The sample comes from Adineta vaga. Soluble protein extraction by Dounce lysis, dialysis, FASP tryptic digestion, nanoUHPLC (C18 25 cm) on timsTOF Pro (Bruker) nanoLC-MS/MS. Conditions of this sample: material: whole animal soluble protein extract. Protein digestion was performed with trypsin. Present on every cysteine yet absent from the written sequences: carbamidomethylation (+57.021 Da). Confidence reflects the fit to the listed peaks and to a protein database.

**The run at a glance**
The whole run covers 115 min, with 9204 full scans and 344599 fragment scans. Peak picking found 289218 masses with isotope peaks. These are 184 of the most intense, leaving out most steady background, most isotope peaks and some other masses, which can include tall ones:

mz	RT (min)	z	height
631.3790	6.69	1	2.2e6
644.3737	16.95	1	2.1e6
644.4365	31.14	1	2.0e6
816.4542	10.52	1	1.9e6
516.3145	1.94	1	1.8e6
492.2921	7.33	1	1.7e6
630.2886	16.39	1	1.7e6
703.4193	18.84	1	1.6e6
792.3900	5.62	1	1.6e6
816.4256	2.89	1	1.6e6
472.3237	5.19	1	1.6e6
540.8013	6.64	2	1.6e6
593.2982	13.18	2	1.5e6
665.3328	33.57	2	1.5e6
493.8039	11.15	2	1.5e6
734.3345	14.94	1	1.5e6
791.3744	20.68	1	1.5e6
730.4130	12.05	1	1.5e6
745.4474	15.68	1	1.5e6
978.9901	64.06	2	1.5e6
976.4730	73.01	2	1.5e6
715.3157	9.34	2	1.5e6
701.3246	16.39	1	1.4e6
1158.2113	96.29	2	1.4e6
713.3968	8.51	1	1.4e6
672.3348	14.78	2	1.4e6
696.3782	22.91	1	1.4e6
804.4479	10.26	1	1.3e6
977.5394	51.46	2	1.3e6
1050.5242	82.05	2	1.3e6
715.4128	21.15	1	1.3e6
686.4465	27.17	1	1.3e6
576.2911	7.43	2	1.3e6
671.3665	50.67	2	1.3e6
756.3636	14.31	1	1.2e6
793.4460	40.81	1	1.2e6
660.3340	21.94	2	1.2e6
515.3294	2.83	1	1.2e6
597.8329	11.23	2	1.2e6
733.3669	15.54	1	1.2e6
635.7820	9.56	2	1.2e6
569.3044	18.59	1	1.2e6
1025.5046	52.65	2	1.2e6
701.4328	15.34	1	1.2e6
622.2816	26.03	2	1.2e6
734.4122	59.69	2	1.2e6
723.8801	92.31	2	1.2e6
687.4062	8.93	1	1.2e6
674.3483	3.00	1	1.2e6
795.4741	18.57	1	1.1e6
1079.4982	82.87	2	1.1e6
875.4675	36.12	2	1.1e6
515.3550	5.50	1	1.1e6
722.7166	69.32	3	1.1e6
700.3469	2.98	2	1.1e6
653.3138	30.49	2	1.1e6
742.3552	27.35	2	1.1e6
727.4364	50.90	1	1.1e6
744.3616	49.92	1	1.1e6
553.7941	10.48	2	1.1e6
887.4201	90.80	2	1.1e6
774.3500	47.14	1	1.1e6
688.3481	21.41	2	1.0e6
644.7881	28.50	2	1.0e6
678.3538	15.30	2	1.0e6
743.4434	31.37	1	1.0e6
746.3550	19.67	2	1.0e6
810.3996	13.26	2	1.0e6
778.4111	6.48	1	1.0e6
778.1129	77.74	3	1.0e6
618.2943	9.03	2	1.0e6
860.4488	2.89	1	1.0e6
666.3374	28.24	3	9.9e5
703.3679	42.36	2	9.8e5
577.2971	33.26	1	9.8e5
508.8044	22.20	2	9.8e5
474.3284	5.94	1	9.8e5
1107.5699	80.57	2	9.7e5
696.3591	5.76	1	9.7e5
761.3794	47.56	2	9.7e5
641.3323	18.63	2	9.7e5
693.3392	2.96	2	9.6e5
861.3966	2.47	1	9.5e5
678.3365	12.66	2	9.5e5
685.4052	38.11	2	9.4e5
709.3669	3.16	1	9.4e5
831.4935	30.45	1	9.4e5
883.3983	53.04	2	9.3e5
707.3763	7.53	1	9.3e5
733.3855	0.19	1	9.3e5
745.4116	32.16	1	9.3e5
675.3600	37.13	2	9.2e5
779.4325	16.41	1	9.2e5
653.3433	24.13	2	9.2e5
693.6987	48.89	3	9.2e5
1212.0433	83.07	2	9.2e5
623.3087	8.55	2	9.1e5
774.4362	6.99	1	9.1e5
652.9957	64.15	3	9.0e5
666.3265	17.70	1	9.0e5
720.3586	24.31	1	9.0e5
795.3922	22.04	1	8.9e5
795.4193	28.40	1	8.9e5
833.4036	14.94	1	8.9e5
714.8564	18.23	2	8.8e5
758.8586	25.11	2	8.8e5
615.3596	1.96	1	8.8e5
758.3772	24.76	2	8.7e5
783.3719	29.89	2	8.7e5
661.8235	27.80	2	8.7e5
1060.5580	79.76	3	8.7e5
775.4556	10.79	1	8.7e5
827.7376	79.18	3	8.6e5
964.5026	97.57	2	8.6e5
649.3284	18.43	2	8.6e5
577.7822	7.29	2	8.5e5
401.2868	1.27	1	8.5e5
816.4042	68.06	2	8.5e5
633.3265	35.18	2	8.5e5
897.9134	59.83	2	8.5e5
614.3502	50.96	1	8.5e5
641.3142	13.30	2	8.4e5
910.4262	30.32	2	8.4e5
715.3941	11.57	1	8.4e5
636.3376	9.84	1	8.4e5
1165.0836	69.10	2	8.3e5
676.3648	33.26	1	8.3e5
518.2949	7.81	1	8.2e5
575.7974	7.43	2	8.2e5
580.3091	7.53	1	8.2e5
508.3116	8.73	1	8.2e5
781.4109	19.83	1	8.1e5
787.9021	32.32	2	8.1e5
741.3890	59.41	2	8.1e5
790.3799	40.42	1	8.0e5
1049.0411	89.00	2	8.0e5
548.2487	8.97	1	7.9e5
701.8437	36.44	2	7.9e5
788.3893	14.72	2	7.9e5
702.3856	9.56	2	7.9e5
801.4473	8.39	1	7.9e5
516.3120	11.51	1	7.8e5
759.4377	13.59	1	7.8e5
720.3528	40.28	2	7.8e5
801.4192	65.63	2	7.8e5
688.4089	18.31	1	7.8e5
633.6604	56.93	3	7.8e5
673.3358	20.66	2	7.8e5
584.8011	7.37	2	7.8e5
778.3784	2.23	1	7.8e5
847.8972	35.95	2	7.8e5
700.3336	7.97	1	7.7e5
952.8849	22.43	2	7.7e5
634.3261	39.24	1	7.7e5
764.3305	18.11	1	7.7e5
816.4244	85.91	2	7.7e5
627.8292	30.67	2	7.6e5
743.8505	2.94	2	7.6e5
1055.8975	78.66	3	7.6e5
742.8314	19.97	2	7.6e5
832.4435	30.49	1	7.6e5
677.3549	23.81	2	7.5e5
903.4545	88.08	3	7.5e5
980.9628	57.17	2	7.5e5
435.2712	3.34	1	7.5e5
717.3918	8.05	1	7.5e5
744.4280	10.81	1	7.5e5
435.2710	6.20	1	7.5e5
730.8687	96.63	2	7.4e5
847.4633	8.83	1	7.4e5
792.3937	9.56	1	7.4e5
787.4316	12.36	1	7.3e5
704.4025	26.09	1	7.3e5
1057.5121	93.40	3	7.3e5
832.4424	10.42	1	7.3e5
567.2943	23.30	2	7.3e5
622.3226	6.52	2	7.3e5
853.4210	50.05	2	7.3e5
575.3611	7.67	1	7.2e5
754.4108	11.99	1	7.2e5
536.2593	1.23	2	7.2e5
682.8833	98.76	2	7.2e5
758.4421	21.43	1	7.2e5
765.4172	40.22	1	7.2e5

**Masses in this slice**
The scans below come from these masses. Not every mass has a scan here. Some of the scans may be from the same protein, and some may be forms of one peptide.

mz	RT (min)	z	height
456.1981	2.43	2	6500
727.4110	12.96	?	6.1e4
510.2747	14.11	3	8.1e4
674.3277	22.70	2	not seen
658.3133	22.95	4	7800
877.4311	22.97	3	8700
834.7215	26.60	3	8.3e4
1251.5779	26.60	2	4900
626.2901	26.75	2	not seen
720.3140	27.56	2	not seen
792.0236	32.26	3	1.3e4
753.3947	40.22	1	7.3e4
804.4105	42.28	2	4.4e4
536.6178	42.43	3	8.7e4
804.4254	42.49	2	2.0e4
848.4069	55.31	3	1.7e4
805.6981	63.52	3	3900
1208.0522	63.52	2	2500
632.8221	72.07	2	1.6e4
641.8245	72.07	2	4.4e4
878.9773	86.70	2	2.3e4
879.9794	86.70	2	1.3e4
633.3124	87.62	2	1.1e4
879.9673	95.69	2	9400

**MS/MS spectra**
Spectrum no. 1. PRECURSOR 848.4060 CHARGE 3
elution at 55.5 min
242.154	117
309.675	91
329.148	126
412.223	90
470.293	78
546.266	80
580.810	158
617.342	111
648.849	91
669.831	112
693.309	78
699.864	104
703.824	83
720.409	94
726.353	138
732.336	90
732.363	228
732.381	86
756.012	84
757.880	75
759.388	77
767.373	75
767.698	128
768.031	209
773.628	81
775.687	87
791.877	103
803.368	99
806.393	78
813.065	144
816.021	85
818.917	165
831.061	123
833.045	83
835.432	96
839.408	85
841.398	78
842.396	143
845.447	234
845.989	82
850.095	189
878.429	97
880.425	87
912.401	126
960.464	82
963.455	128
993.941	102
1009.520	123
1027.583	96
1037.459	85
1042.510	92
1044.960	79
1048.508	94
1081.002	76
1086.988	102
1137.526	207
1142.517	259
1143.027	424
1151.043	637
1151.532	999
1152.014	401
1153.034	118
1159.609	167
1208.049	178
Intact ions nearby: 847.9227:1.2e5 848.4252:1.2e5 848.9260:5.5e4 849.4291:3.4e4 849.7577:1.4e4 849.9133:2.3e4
Annotated peaks:
m/z 470.29: b4
m/z 648.85: y11(2+)
m/z 720.41: y6
m/z 835.43: y7
m/z 842.40: parent-H2O(3+)
m/z 912.40: b16(2+)
m/z 993.94: y17(2+)
m/z 1037.46: y18(2+)
m/z 1086.99: y19(2+)
m/z 1142.52: y20-H2O(2+)
m/z 1143.03: y20-H2O(2+) isotope
m/z 1159.61: y10
m/z 1208.05: y21(2+)
Putative peptide: KIEVSDDEDDTHPNIDTPSLFR (very likely)

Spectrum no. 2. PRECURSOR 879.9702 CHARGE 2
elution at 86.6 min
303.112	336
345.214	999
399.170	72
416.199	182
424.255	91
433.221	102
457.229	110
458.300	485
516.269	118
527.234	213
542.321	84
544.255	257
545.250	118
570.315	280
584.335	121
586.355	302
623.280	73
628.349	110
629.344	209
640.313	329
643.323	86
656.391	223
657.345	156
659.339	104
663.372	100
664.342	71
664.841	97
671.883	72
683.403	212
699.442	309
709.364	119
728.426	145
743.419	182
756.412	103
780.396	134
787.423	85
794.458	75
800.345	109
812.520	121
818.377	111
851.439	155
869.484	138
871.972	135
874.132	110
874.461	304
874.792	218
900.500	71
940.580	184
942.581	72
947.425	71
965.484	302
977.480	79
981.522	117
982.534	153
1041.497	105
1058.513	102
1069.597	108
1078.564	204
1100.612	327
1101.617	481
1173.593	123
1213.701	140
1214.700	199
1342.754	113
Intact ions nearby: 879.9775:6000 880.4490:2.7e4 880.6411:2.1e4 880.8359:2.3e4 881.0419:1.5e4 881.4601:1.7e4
Annotated peaks:
m/z 345.21: y3
m/z 399.17: b4-H2O
m/z 458.30: y4
m/z 586.36: y5
m/z 663.37: y11-NH3(2+)
m/z 671.88: y11(2+)
m/z 699.44: y6
m/z 728.43: y12(2+)
m/z 756.41: b13(2+)
m/z 812.52: y7
m/z 818.38: b7
m/z 947.43: b8
m/z 1101.62: y9
m/z 1173.59: b10
m/z 1214.70: y10
m/z 1342.75: y11
Putative peptide: N[Deamidated]GMLKICELLQIPTK (toss-up); N[Deamidated]GMLKLCELLQIPTK (long shot)
These differ only by I and L, which have the same mass.

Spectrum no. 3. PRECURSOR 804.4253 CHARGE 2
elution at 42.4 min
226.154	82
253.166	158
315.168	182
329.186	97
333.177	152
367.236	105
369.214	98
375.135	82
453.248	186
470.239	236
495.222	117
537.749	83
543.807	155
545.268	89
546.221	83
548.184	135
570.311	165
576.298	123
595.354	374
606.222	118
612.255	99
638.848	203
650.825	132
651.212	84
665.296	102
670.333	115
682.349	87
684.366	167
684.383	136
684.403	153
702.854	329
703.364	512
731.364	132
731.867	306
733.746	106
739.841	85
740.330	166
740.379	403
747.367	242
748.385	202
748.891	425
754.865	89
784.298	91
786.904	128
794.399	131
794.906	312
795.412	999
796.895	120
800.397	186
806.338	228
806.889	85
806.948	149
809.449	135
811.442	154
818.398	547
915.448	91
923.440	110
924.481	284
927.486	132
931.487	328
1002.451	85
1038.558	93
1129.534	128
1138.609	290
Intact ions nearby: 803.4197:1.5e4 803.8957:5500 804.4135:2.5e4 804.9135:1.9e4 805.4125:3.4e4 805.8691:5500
Annotated peaks:
m/z 253.17: b2-NH3
m/z 315.17: y3-H2O
m/z 333.18: y3
m/z 470.24: y4
m/z 595.35: b5
m/z 684.37: y6
m/z 702.85: b12(2+)
m/z 731.36: b13(2+)
m/z 795.41: parent-H2O(2+)
m/z 809.45: b7
m/z 924.48: b8
m/z 1138.61: b10
Putative peptide: IRPLDVDDLTHEGK (likely); LRPLDVDDLTHEGK (long shot)
These differ only by I and L, which have the same mass.

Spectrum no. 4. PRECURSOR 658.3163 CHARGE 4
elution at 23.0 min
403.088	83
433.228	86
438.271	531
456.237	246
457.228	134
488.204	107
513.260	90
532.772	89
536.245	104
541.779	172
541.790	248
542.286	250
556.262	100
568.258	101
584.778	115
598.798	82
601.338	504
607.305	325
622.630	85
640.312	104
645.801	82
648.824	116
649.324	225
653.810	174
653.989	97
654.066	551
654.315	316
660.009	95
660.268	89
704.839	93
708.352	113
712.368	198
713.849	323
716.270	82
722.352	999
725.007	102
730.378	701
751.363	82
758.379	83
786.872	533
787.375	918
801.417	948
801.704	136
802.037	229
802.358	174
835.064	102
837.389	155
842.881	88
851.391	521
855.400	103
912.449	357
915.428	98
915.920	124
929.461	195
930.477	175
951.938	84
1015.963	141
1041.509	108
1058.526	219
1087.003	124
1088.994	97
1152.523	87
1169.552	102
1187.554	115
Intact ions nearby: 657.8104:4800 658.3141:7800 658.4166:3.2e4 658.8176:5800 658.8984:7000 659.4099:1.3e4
Annotated peaks: no ion series assigned
Putative peptide: no reliable match

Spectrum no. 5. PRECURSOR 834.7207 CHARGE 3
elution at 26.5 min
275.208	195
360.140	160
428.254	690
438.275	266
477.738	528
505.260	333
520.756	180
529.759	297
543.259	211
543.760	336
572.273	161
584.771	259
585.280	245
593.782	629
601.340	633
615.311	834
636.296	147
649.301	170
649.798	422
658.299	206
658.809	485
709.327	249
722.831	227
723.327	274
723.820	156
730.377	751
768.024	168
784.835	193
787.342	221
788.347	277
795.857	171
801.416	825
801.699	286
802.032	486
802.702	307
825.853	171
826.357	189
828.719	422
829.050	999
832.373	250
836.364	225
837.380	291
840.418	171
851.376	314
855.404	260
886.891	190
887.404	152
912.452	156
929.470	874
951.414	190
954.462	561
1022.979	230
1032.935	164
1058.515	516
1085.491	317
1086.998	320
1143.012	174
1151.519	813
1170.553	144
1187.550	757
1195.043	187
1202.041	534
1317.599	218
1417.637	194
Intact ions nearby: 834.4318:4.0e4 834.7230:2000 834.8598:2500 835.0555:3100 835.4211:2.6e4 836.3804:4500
Annotated peaks: no ion series assigned
Putative peptide: unassigned

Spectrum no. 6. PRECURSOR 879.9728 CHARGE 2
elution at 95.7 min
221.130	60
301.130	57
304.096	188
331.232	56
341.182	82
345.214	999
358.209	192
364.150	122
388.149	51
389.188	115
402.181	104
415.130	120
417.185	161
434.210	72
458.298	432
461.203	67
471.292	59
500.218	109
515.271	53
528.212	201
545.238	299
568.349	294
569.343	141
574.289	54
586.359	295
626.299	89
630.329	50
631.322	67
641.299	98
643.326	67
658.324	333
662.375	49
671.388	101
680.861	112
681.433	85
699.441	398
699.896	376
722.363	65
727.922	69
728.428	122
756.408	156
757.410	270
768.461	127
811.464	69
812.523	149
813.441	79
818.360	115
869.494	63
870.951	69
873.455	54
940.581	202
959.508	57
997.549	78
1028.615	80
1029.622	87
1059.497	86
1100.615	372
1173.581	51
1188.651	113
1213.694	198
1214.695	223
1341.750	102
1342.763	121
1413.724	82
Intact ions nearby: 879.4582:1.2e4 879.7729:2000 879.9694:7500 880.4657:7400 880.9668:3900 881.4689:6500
Annotated peaks:
m/z 304.10: b3
m/z 345.21: y3
m/z 389.19: a4
m/z 417.19: b4
m/z 458.30: y4
m/z 471.29: y8(2+)
m/z 568.35: y5-H2O
m/z 586.36: y5
m/z 681.43: y6-H2O
m/z 699.44: y6
m/z 728.43: y12(2+)
m/z 756.41: b13(2+)
m/z 812.52: y7
m/z 1173.58: b10
m/z 1214.70: y10
m/z 1342.76: y11
Putative peptide: N[Deamidated]GMLKICELLQIPTK (likely); N[Deamidated]GMLKLCELLQIPTK (long shot)
These differ only by I and L, which have the same mass.

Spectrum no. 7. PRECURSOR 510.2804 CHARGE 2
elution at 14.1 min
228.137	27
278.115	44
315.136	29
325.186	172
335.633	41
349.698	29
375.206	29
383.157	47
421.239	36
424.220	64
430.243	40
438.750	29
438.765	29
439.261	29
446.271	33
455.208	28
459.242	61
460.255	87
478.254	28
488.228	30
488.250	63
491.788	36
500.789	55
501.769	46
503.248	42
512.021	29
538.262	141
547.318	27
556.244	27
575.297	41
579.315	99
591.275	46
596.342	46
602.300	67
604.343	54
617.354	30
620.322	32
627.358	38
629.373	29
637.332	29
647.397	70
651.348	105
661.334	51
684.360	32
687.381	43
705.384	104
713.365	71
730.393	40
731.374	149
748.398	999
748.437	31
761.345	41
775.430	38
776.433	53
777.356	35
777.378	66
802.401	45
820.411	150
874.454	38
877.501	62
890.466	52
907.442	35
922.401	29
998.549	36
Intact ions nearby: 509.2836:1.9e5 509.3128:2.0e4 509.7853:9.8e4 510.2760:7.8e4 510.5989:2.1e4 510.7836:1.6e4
Annotated peaks:
m/z 278.12: int(NY)
m/z 325.19: int(PLN)
m/z 424.22: y3
m/z 430.24: y7-NH3(2+)
m/z 438.75: y7(2+)
m/z 488.25: int(PLNY)
m/z 501.77: parent-NH3(2+)
m/z 538.26: y4
m/z 579.32: b5-NH3
m/z 596.34: b5
m/z 651.35: y5
m/z 731.37: y6-NH3
m/z 748.40: y6
Putative peptide: [Acetyl]-TKPLNYNK (very likely)

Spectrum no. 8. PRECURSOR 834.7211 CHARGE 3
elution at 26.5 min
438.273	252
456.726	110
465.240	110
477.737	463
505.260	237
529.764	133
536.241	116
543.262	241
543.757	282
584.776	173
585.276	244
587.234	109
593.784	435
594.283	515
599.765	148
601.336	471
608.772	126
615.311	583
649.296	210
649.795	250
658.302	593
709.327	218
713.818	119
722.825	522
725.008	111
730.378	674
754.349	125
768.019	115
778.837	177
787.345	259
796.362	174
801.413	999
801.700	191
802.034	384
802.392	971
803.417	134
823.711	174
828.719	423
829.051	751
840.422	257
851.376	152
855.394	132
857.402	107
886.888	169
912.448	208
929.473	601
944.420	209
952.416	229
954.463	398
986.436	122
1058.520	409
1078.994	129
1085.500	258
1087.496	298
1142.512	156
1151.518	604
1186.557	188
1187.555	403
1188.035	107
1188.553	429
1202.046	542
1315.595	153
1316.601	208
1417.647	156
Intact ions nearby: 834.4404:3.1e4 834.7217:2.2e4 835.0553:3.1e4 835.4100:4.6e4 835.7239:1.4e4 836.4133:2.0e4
Annotated peaks: no ion series assigned
Putative peptide: not identified

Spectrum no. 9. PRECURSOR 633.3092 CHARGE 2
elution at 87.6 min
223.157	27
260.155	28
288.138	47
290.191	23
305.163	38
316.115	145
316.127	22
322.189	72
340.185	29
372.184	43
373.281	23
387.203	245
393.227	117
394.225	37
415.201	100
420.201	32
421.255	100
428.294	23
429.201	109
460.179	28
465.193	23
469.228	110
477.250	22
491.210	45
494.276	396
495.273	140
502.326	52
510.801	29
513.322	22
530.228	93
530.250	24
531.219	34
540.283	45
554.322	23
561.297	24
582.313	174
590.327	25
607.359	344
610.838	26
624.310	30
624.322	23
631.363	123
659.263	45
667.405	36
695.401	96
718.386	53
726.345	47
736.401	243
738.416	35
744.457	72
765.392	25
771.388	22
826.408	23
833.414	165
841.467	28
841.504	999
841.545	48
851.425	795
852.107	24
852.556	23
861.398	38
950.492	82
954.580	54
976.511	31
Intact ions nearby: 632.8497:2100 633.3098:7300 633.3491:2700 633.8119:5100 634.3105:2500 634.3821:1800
Annotated peaks:
m/z 288.14: a3
m/z 305.16: y2-NH3
m/z 316.13: b3
m/z 322.19: y2
m/z 387.20: a4
m/z 393.23: y3
m/z 415.20: b4
m/z 477.25: y4-NH3
m/z 494.28: y4
m/z 530.23: b5
m/z 540.28: y9-H2O(2+)
m/z 590.33: y5-NH3
m/z 607.36: y5
m/z 624.31: parent-H2O(2+)
m/z 659.26: b6
m/z 718.39: y6-H2O
m/z 736.40: y6
m/z 833.41: y7-H2O
m/z 851.43: y7
m/z 950.49: y8
Putative peptide: [Gln->pyro-Glu]-QGFVDELTAFR (near certain)

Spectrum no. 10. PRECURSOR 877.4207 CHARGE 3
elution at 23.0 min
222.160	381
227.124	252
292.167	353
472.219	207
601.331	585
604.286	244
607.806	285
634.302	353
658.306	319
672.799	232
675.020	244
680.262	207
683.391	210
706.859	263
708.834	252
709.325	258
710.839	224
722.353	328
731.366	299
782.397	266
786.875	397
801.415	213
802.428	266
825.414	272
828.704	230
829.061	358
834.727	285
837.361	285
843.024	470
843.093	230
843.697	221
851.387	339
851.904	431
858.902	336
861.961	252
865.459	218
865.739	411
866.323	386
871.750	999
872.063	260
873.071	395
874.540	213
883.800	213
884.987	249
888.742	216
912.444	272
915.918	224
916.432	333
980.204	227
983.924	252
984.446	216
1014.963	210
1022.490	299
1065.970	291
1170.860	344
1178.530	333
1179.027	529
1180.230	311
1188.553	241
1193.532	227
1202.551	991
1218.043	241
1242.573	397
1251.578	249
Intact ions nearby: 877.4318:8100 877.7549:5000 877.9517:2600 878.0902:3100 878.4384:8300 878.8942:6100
Annotated peaks:
m/z 601.33: y4
m/z 709.33: y11(2+)
m/z 722.35: b12(2+)
m/z 786.88: b13(2+)
m/z 801.42: y6
m/z 834.73: y20(3+)
m/z 851.39: b14(2+)
m/z 871.75: parent-NH3(3+)
m/z 912.44: y7-NH3
m/z 1022.49: y16(2+)
m/z 1178.53: b19(2+)
m/z 1179.03: b19(2+) isotope
m/z 1193.53: y19-NH3(2+)
m/z 1242.57: b20(2+)
m/z 1251.58: y20(2+)
Putative peptide: KVTED[Methyl]RPQNMTEEEQAEYYKK (toss-up); KVTE[Methyl]DRPQNMTEEEQAEYYKK (long shot); KVTEDR[Methyl]PQNMTEEEQAEYYKK (long shot); KVTEDRPQNMTE[Methyl]EEQAEYYKK (long shot)
The site of the modification is ambiguous.

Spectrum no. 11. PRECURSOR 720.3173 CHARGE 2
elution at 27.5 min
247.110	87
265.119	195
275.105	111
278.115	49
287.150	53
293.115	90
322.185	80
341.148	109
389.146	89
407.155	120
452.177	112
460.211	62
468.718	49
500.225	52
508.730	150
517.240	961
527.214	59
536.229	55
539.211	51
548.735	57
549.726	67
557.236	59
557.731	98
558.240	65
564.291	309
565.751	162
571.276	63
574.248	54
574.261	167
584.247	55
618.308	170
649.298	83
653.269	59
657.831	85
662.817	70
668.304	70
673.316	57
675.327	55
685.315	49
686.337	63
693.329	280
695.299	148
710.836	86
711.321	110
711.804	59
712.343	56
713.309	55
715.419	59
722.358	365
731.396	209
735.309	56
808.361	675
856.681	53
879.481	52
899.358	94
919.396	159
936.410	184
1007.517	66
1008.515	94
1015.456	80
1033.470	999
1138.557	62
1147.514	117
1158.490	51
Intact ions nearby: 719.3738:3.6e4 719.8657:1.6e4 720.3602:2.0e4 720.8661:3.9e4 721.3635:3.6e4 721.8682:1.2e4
Annotated peaks: no ion series assigned
Putative peptide: unassigned

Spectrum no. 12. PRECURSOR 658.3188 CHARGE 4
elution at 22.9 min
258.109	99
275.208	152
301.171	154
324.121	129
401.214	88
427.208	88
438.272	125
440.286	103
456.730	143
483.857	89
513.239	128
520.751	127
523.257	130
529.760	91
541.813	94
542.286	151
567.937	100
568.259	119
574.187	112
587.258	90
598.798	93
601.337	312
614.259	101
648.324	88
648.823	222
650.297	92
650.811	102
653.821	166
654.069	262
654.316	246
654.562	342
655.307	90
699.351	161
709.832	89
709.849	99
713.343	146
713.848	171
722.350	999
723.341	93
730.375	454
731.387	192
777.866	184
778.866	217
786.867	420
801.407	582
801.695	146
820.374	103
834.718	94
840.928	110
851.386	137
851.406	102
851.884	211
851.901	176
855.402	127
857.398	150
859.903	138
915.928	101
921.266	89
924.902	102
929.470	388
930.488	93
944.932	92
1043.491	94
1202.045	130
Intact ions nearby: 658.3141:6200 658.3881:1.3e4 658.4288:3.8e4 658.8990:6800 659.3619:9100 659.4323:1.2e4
Annotated peaks: no ion series assigned
Putative peptide: no confident match

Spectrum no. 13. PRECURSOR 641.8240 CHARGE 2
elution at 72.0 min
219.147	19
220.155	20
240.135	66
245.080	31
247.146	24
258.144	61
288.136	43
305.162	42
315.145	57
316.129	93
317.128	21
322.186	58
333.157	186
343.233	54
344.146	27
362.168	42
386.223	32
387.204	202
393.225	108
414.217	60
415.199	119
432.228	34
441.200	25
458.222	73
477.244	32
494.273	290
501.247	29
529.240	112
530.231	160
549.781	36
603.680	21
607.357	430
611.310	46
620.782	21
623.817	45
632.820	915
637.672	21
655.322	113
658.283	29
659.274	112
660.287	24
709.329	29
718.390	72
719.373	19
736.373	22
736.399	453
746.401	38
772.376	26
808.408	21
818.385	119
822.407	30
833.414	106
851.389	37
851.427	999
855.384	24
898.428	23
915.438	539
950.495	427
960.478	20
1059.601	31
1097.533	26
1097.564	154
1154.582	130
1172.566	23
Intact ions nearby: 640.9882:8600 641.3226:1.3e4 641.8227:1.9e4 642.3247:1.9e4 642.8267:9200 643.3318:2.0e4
Relative to scan 9, the neutral mass is about 17.03 Da heavier. Recurring here: that scan's y2, y3, y4, y5, y6, y7 and y8. Moved by the same mass: scan 9's b3 to 333.16, b4 to 432.23.
Annotated peaks:
m/z 247.15: int(FV)
m/z 305.16: a3
m/z 315.15: b3-H2O
m/z 316.13: b3-NH3
m/z 322.19: y2
m/z 333.16: b3
m/z 344.15: int(VDE)
m/z 393.23: y3
m/z 414.22: b4-H2O
m/z 415.20: b4-NH3
m/z 432.23: b4
m/z 477.24: y4-NH3
m/z 494.27: y4
m/z 529.24: b5-H2O
m/z 530.23: b5-NH3
m/z 607.36: y5
m/z 632.82: parent-H2O(2+)
m/z 658.28: b6-H2O
m/z 659.27: b6-NH3
m/z 718.39: y6-H2O
m/z 719.37: y6-NH3
m/z 736.40: y6
m/z 833.41: y7-H2O
m/z 851.43: y7
m/z 950.50: y8
m/z 1097.56: y9
m/z 1154.58: y10
Putative peptide: QGFVDELTAFR (near certain)

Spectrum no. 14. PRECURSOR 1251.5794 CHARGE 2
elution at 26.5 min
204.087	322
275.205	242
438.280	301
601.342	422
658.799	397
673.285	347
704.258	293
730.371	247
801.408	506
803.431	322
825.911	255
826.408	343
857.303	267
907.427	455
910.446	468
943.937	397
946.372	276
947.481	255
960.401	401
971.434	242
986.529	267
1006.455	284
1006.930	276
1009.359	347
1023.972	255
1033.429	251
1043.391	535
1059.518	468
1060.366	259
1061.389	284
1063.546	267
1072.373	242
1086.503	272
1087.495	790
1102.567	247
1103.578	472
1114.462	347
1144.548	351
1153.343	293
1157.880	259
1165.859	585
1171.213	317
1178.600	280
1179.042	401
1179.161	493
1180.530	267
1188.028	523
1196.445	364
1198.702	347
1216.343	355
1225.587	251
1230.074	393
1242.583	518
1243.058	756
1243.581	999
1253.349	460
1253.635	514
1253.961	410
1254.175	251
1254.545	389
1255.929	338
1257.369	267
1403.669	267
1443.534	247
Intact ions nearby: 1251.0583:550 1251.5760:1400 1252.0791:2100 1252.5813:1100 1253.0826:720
Annotated peaks:
m/z 275.21: y2
m/z 601.34: y4
m/z 730.37: y5
m/z 801.41: y6
m/z 826.41: b7
m/z 1114.46: b18(2+)
m/z 1242.58: parent-H2O(2+)
m/z 1243.06: parent-NH3(2+)
Putative peptide: VTEDRPQNMTE[Methyl]EEQAEYYKK (long shot); VTEDRPQNMTEE[Methyl]EQAEYYKK (long shot); VTEDRPQNMTEEE[Methyl]QAEYYKK (long shot); VTED[Methyl]RPQNMTEEEQAEYYKK (long shot)
The site of the modification is ambiguous.

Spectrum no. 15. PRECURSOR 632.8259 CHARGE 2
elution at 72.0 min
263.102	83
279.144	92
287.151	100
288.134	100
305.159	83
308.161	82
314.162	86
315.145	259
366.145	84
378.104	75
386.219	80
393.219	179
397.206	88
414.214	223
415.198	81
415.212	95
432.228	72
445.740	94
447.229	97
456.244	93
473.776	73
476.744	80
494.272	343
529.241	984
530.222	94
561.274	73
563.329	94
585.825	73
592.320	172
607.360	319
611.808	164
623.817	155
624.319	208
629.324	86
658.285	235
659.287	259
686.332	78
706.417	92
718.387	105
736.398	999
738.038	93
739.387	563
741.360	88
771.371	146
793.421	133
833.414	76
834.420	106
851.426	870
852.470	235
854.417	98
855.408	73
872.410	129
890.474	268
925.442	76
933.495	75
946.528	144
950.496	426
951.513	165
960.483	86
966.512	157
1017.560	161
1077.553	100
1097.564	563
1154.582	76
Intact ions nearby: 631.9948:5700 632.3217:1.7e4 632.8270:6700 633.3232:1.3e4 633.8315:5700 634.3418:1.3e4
Annotated peaks: no ion series assigned
Putative peptide: unidentified

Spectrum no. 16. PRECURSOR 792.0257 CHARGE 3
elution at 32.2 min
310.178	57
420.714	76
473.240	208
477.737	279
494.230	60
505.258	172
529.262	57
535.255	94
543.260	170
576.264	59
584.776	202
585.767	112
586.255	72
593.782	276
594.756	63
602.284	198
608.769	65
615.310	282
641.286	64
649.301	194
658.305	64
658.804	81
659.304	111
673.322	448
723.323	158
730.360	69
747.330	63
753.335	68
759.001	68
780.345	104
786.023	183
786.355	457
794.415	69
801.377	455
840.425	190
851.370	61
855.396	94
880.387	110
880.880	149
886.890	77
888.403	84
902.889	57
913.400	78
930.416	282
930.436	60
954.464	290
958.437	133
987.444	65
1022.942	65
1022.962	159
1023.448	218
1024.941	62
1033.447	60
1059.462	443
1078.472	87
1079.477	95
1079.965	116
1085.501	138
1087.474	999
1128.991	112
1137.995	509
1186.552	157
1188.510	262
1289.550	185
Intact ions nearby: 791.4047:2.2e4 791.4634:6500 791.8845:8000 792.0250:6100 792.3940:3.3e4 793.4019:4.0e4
Annotated peaks: no ion series assigned
Putative peptide: no confident match

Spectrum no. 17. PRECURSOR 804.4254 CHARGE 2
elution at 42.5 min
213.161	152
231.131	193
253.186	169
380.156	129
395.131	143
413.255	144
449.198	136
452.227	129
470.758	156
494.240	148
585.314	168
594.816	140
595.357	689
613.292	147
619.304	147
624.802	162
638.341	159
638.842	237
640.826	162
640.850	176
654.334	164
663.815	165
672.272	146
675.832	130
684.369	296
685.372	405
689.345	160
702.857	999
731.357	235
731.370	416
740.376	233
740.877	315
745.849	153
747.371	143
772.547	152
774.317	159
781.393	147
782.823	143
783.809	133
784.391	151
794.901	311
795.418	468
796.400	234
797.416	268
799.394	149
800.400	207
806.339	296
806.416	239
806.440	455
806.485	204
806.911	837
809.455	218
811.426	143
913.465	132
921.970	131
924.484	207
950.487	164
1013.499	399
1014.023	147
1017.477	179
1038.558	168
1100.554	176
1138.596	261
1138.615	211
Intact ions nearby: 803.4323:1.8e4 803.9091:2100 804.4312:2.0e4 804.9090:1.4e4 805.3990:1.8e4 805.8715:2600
Annotated peaks:
m/z 449.20: y8-NH3(2+)
m/z 452.23: y4-H2O
m/z 595.36: b5
m/z 638.34: b11(2+)
m/z 638.84: b11(2+) isotope
m/z 684.37: y6
m/z 702.86: b12(2+)
m/z 731.37: b13(2+)
m/z 781.39: y7-H2O
m/z 795.42: parent-H2O(2+)
m/z 799.39: y7
m/z 809.46: b7
m/z 924.48: b8
m/z 1013.50: y9
m/z 1138.62: b10
Putative peptide: IRPLDVDDLTHEGK (likely); LRPLDVDDLTHEGK (long shot)
These differ only by I and L, which have the same mass.

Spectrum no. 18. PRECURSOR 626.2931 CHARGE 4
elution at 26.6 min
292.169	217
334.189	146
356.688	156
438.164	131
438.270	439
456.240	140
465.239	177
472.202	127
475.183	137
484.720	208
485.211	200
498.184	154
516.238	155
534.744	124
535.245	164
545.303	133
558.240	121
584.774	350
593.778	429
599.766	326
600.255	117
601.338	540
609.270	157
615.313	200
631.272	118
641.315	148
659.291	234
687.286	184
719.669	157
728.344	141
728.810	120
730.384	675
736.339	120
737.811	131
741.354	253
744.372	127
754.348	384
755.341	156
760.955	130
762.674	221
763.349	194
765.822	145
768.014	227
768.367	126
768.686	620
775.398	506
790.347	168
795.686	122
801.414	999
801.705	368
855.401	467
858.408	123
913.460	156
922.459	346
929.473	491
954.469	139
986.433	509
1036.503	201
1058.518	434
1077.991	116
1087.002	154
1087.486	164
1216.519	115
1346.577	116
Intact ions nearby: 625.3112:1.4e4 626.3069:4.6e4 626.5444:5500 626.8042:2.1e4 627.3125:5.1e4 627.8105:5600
Annotated peaks: no ion series assigned
Putative peptide: none found

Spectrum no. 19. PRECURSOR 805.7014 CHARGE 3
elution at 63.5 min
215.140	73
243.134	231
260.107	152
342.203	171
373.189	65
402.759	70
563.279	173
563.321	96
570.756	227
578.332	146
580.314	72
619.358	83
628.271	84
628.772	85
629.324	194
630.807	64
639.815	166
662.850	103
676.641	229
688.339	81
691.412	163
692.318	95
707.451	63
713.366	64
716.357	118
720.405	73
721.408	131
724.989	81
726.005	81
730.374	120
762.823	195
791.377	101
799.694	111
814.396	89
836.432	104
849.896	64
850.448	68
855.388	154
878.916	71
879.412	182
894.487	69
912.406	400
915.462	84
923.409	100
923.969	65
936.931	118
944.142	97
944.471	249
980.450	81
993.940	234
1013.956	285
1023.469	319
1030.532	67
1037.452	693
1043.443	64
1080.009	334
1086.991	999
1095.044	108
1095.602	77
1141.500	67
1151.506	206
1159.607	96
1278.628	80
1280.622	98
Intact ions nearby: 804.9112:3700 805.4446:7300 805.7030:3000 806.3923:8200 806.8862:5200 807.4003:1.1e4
Compared with scan 1, the neutral mass is about 128.11 Da lighter. The peaks in common include scan 1's y6, y10, y17(2+), y18(2+) and y19(2+).
Annotated peaks:
m/z 215.14: a2
m/z 243.13: b2
m/z 342.20: b3
m/z 580.31: y10(2+)
m/z 619.36: y5
m/z 720.41: y6
m/z 799.69: parent-H2O(3+)
m/z 814.40: y14(2+)
m/z 878.92: y15(2+)
m/z 993.94: y17(2+)
m/z 1037.45: y18(2+)
m/z 1086.99: y19(2+)
m/z 1151.51: y20(2+)
m/z 1159.61: y10
Putative peptide: IEVSDDEDDTHPNIDTPSLFR (very likely)

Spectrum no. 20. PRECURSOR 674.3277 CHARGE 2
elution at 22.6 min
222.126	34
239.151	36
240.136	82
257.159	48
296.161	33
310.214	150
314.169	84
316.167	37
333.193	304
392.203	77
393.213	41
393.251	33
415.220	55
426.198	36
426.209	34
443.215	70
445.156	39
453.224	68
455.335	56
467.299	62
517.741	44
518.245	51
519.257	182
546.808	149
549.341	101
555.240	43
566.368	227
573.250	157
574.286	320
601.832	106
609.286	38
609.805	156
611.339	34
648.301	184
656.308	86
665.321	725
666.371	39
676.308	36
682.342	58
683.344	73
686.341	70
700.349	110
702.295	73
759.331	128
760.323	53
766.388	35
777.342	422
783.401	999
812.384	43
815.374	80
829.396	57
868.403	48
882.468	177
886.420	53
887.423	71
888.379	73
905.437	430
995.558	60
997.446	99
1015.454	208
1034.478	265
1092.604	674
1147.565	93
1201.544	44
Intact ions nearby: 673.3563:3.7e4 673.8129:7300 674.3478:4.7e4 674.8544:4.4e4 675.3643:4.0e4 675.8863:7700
Annotated peaks:
m/z 296.16: b3-H2O
m/z 314.17: b3
m/z 316.17: y2-NH3
m/z 333.19: y2
m/z 415.22: a4
m/z 443.22: b4
m/z 445.16: int(EEGQ[Deamidated])
m/z 453.22: y7(2+)
m/z 517.74: y8(2+)
m/z 518.25: y8(2+) isotope
m/z 519.26: y4
m/z 574.29: y9(2+)
m/z 609.81: y10(2+)
m/z 648.30: y5
m/z 665.32: parent-H2O(2+)
m/z 682.34: b6-H2O
m/z 700.35: b6
m/z 759.33: y6-H2O
m/z 760.32: y6-NH3
m/z 777.34: y6
m/z 829.40: b7
m/z 868.40: b8-H2O
m/z 886.42: b8
m/z 887.42: y7-H2O
m/z 905.44: y7
m/z 997.45: b9-H2O
m/z 1015.45: b9
m/z 1034.48: y8
m/z 1147.57: y9
m/z 1201.54: b10
Putative peptide: EALEKEEGQ[Deamidated]WK (near certain)

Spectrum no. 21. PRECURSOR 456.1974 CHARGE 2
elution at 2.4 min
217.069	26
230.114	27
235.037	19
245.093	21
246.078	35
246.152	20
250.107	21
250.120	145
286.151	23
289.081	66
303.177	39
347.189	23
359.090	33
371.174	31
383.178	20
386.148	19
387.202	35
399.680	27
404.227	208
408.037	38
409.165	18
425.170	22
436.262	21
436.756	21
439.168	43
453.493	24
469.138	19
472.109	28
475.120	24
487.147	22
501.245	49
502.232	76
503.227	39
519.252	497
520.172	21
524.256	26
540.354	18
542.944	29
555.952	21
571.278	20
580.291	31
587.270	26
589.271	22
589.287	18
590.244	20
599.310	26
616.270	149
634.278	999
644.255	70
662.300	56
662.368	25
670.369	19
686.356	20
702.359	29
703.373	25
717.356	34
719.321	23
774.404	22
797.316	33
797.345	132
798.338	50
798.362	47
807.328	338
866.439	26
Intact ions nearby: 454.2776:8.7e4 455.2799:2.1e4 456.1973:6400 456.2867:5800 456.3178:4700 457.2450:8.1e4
Annotated peaks:
m/z 230.11: int(TQ)
m/z 250.12: a2
m/z 286.15: y2-NH3
m/z 303.18: y2
m/z 387.20: y3-NH3
m/z 404.23: y3
m/z 501.25: y4-H2O
m/z 519.25: y4
m/z 616.27: y5-H2O
m/z 634.28: y5
m/z 797.35: y6
Putative peptide: NYDDTQR (very likely)

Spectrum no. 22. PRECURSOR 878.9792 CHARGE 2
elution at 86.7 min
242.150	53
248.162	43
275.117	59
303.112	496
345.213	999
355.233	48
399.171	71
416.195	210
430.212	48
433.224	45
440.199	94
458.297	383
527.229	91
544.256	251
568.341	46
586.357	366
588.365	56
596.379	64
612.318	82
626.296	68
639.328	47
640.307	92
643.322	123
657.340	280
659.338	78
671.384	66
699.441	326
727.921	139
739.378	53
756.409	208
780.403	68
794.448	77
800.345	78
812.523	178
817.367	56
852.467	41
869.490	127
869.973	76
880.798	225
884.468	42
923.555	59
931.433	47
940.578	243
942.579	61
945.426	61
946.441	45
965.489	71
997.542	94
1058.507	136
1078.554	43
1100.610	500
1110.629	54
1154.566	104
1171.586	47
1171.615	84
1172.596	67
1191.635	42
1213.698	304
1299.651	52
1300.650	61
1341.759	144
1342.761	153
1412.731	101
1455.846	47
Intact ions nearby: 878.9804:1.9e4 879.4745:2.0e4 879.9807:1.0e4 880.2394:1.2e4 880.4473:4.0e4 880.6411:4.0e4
Annotated peaks:
m/z 248.16: y2
m/z 345.21: y3
m/z 355.23: int(LLQ)
m/z 458.30: y4
m/z 568.34: y5-H2O
m/z 586.36: y5
m/z 639.33: b6-NH3
m/z 699.44: y6
m/z 812.52: y7
m/z 869.97: parent-H2O(2+)
m/z 923.56: y8-H2O
m/z 945.43: b8
m/z 1058.51: b9
m/z 1154.57: b10-NH3
m/z 1171.59: b10
m/z 1172.60: b10 isotope
m/z 1299.65: b11
m/z 1300.65: b11 isotope
m/z 1342.76: y11
m/z 1412.73: b12
m/z 1455.85: y12
Putative peptide: N[Ammonia-loss]GM[Oxidation]LKICELLQIPTK (toss-up); N[Ammonia-loss]GM[Oxidation]LKLCELLQIPTK (long shot)
These differ only by I and L, which have the same mass.

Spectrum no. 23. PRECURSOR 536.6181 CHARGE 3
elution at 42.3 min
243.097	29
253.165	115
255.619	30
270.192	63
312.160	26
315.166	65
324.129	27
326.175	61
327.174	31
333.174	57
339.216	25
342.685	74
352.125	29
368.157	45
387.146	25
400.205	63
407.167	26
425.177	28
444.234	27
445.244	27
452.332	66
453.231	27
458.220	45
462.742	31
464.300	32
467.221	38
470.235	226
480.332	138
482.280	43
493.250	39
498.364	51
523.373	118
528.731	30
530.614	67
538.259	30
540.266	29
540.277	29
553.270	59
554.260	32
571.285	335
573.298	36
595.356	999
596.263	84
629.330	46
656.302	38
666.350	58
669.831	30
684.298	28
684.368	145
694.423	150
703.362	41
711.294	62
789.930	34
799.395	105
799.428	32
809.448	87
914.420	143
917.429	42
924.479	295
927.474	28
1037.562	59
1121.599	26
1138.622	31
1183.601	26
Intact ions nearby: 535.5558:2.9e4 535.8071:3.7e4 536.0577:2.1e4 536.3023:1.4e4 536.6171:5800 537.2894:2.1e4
Annotated peaks:
m/z 253.17: b2-NH3
m/z 270.19: b2
m/z 315.17: y3-H2O
m/z 324.13: int(HEG)
m/z 333.17: y3
m/z 342.69: y6(2+)
m/z 368.16: int(THE)
m/z 400.21: y7(2+)
m/z 425.18: int(THEG)
m/z 452.33: a4
m/z 462.74: b8(2+)
m/z 470.24: y4
m/z 480.33: b4
m/z 530.61: parent-H2O(3+)
m/z 540.27: int(PLDVD)
m/z 553.27: y5-H2O
m/z 554.26: y5-NH3
m/z 571.29: y5
m/z 595.36: b5
m/z 629.33: b11-H2O(2+)
m/z 666.35: y6-H2O
m/z 669.83: y12(2+)
m/z 684.37: y6
m/z 694.42: b6
m/z 799.40: y7
m/z 809.45: b7
m/z 914.42: y8
m/z 924.48: b8
m/z 1037.56: b9
m/z 1138.62: b10
Putative peptide: IRPLDVDDLTHEGK (likely); LRPLDVDDLTHEGK (long shot)
These differ only by I and L, which have the same mass.

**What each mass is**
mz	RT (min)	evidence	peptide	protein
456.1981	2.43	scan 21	NYDDTQR	Hsp90 chaperone protein kinase-targeting subunit (A0A816C595)
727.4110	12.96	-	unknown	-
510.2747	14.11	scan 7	[Acetyl]-TKPLNYNK	Hsp90 chaperone protein kinase-targeting subunit (A0A816C595)
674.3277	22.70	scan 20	EALEKEEGQ[Deamidated]WK	a variant or close relative of Hsp90 chaperone protein kinase-targeting subunit (A0A816C595)
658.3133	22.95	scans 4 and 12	unknown	-
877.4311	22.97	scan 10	KVTED[Methyl]RPQNMTEEEQAEYYKK (site uncertain)	Hsp90 chaperone protein kinase-targeting subunit (A0A816C595)
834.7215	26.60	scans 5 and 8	unknown	-
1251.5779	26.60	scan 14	VTEDRPQNMTE[Methyl]EEQAEYYKK (only a guess)	Hsp90 chaperone protein kinase-targeting subunit (A0A816C595), if the peptide is right
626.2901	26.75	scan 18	unknown	-
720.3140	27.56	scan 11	unknown	-
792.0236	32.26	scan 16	unknown	-
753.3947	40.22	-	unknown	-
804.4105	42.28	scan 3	IRPLDVDDLTHEGK (I or L uncertain)	Hsp90 chaperone protein kinase-targeting subunit (A0A816C595)
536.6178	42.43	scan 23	IRPLDVDDLTHEGK (I or L uncertain)	Hsp90 chaperone protein kinase-targeting subunit (A0A816C595)
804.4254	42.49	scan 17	IRPLDVDDLTHEGK (I or L uncertain)	Hsp90 chaperone protein kinase-targeting subunit (A0A816C595)
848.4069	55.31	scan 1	KIEVSDDEDDTHPNIDTPSLFR	Hsp90 chaperone protein kinase-targeting subunit (A0A816C595)
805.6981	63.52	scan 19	IEVSDDEDDTHPNIDTPSLFR	Hsp90 chaperone protein kinase-targeting subunit (A0A816C595)
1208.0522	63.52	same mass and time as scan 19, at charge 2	IEVSDDEDDTHPNIDTPSLFR	Hsp90 chaperone protein kinase-targeting subunit (A0A816C595)
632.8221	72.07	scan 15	unknown	-
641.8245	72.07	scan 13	QGFVDELTAFR	a variant or close relative of Hsp90 chaperone protein kinase-targeting subunit (A0A816C595)
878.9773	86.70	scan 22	N[Ammonia-loss]GM[Oxidation]LKICELLQIPTK (uncertain)	Hsp90 chaperone protein kinase-targeting subunit (A0A816C595), if the peptide is right
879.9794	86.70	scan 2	N[Deamidated]GMLKICELLQIPTK (uncertain)	Hsp90 chaperone protein kinase-targeting subunit (A0A816C595), if the peptide is right
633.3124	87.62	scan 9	[Gln->pyro-Glu]-QGFVDELTAFR	a variant or close relative of Hsp90 chaperone protein kinase-targeting subunit (A0A816C595)
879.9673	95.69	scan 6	N[Deamidated]GMLKICELLQIPTK (I or L uncertain)	Hsp90 chaperone protein kinase-targeting subunit (A0A816C595)

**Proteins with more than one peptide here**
- Scans 1, 3, 6, 7, 9, 10, 13, 17, 19, 20, 21 and 23: 9 peptides of Hsp90 chaperone protein kinase-targeting subunit (XAT740_LOCUS49903, A0A816C595, Adineta ricciae) or of its close relatives. Scans 2, 14 and 22 may belong here too.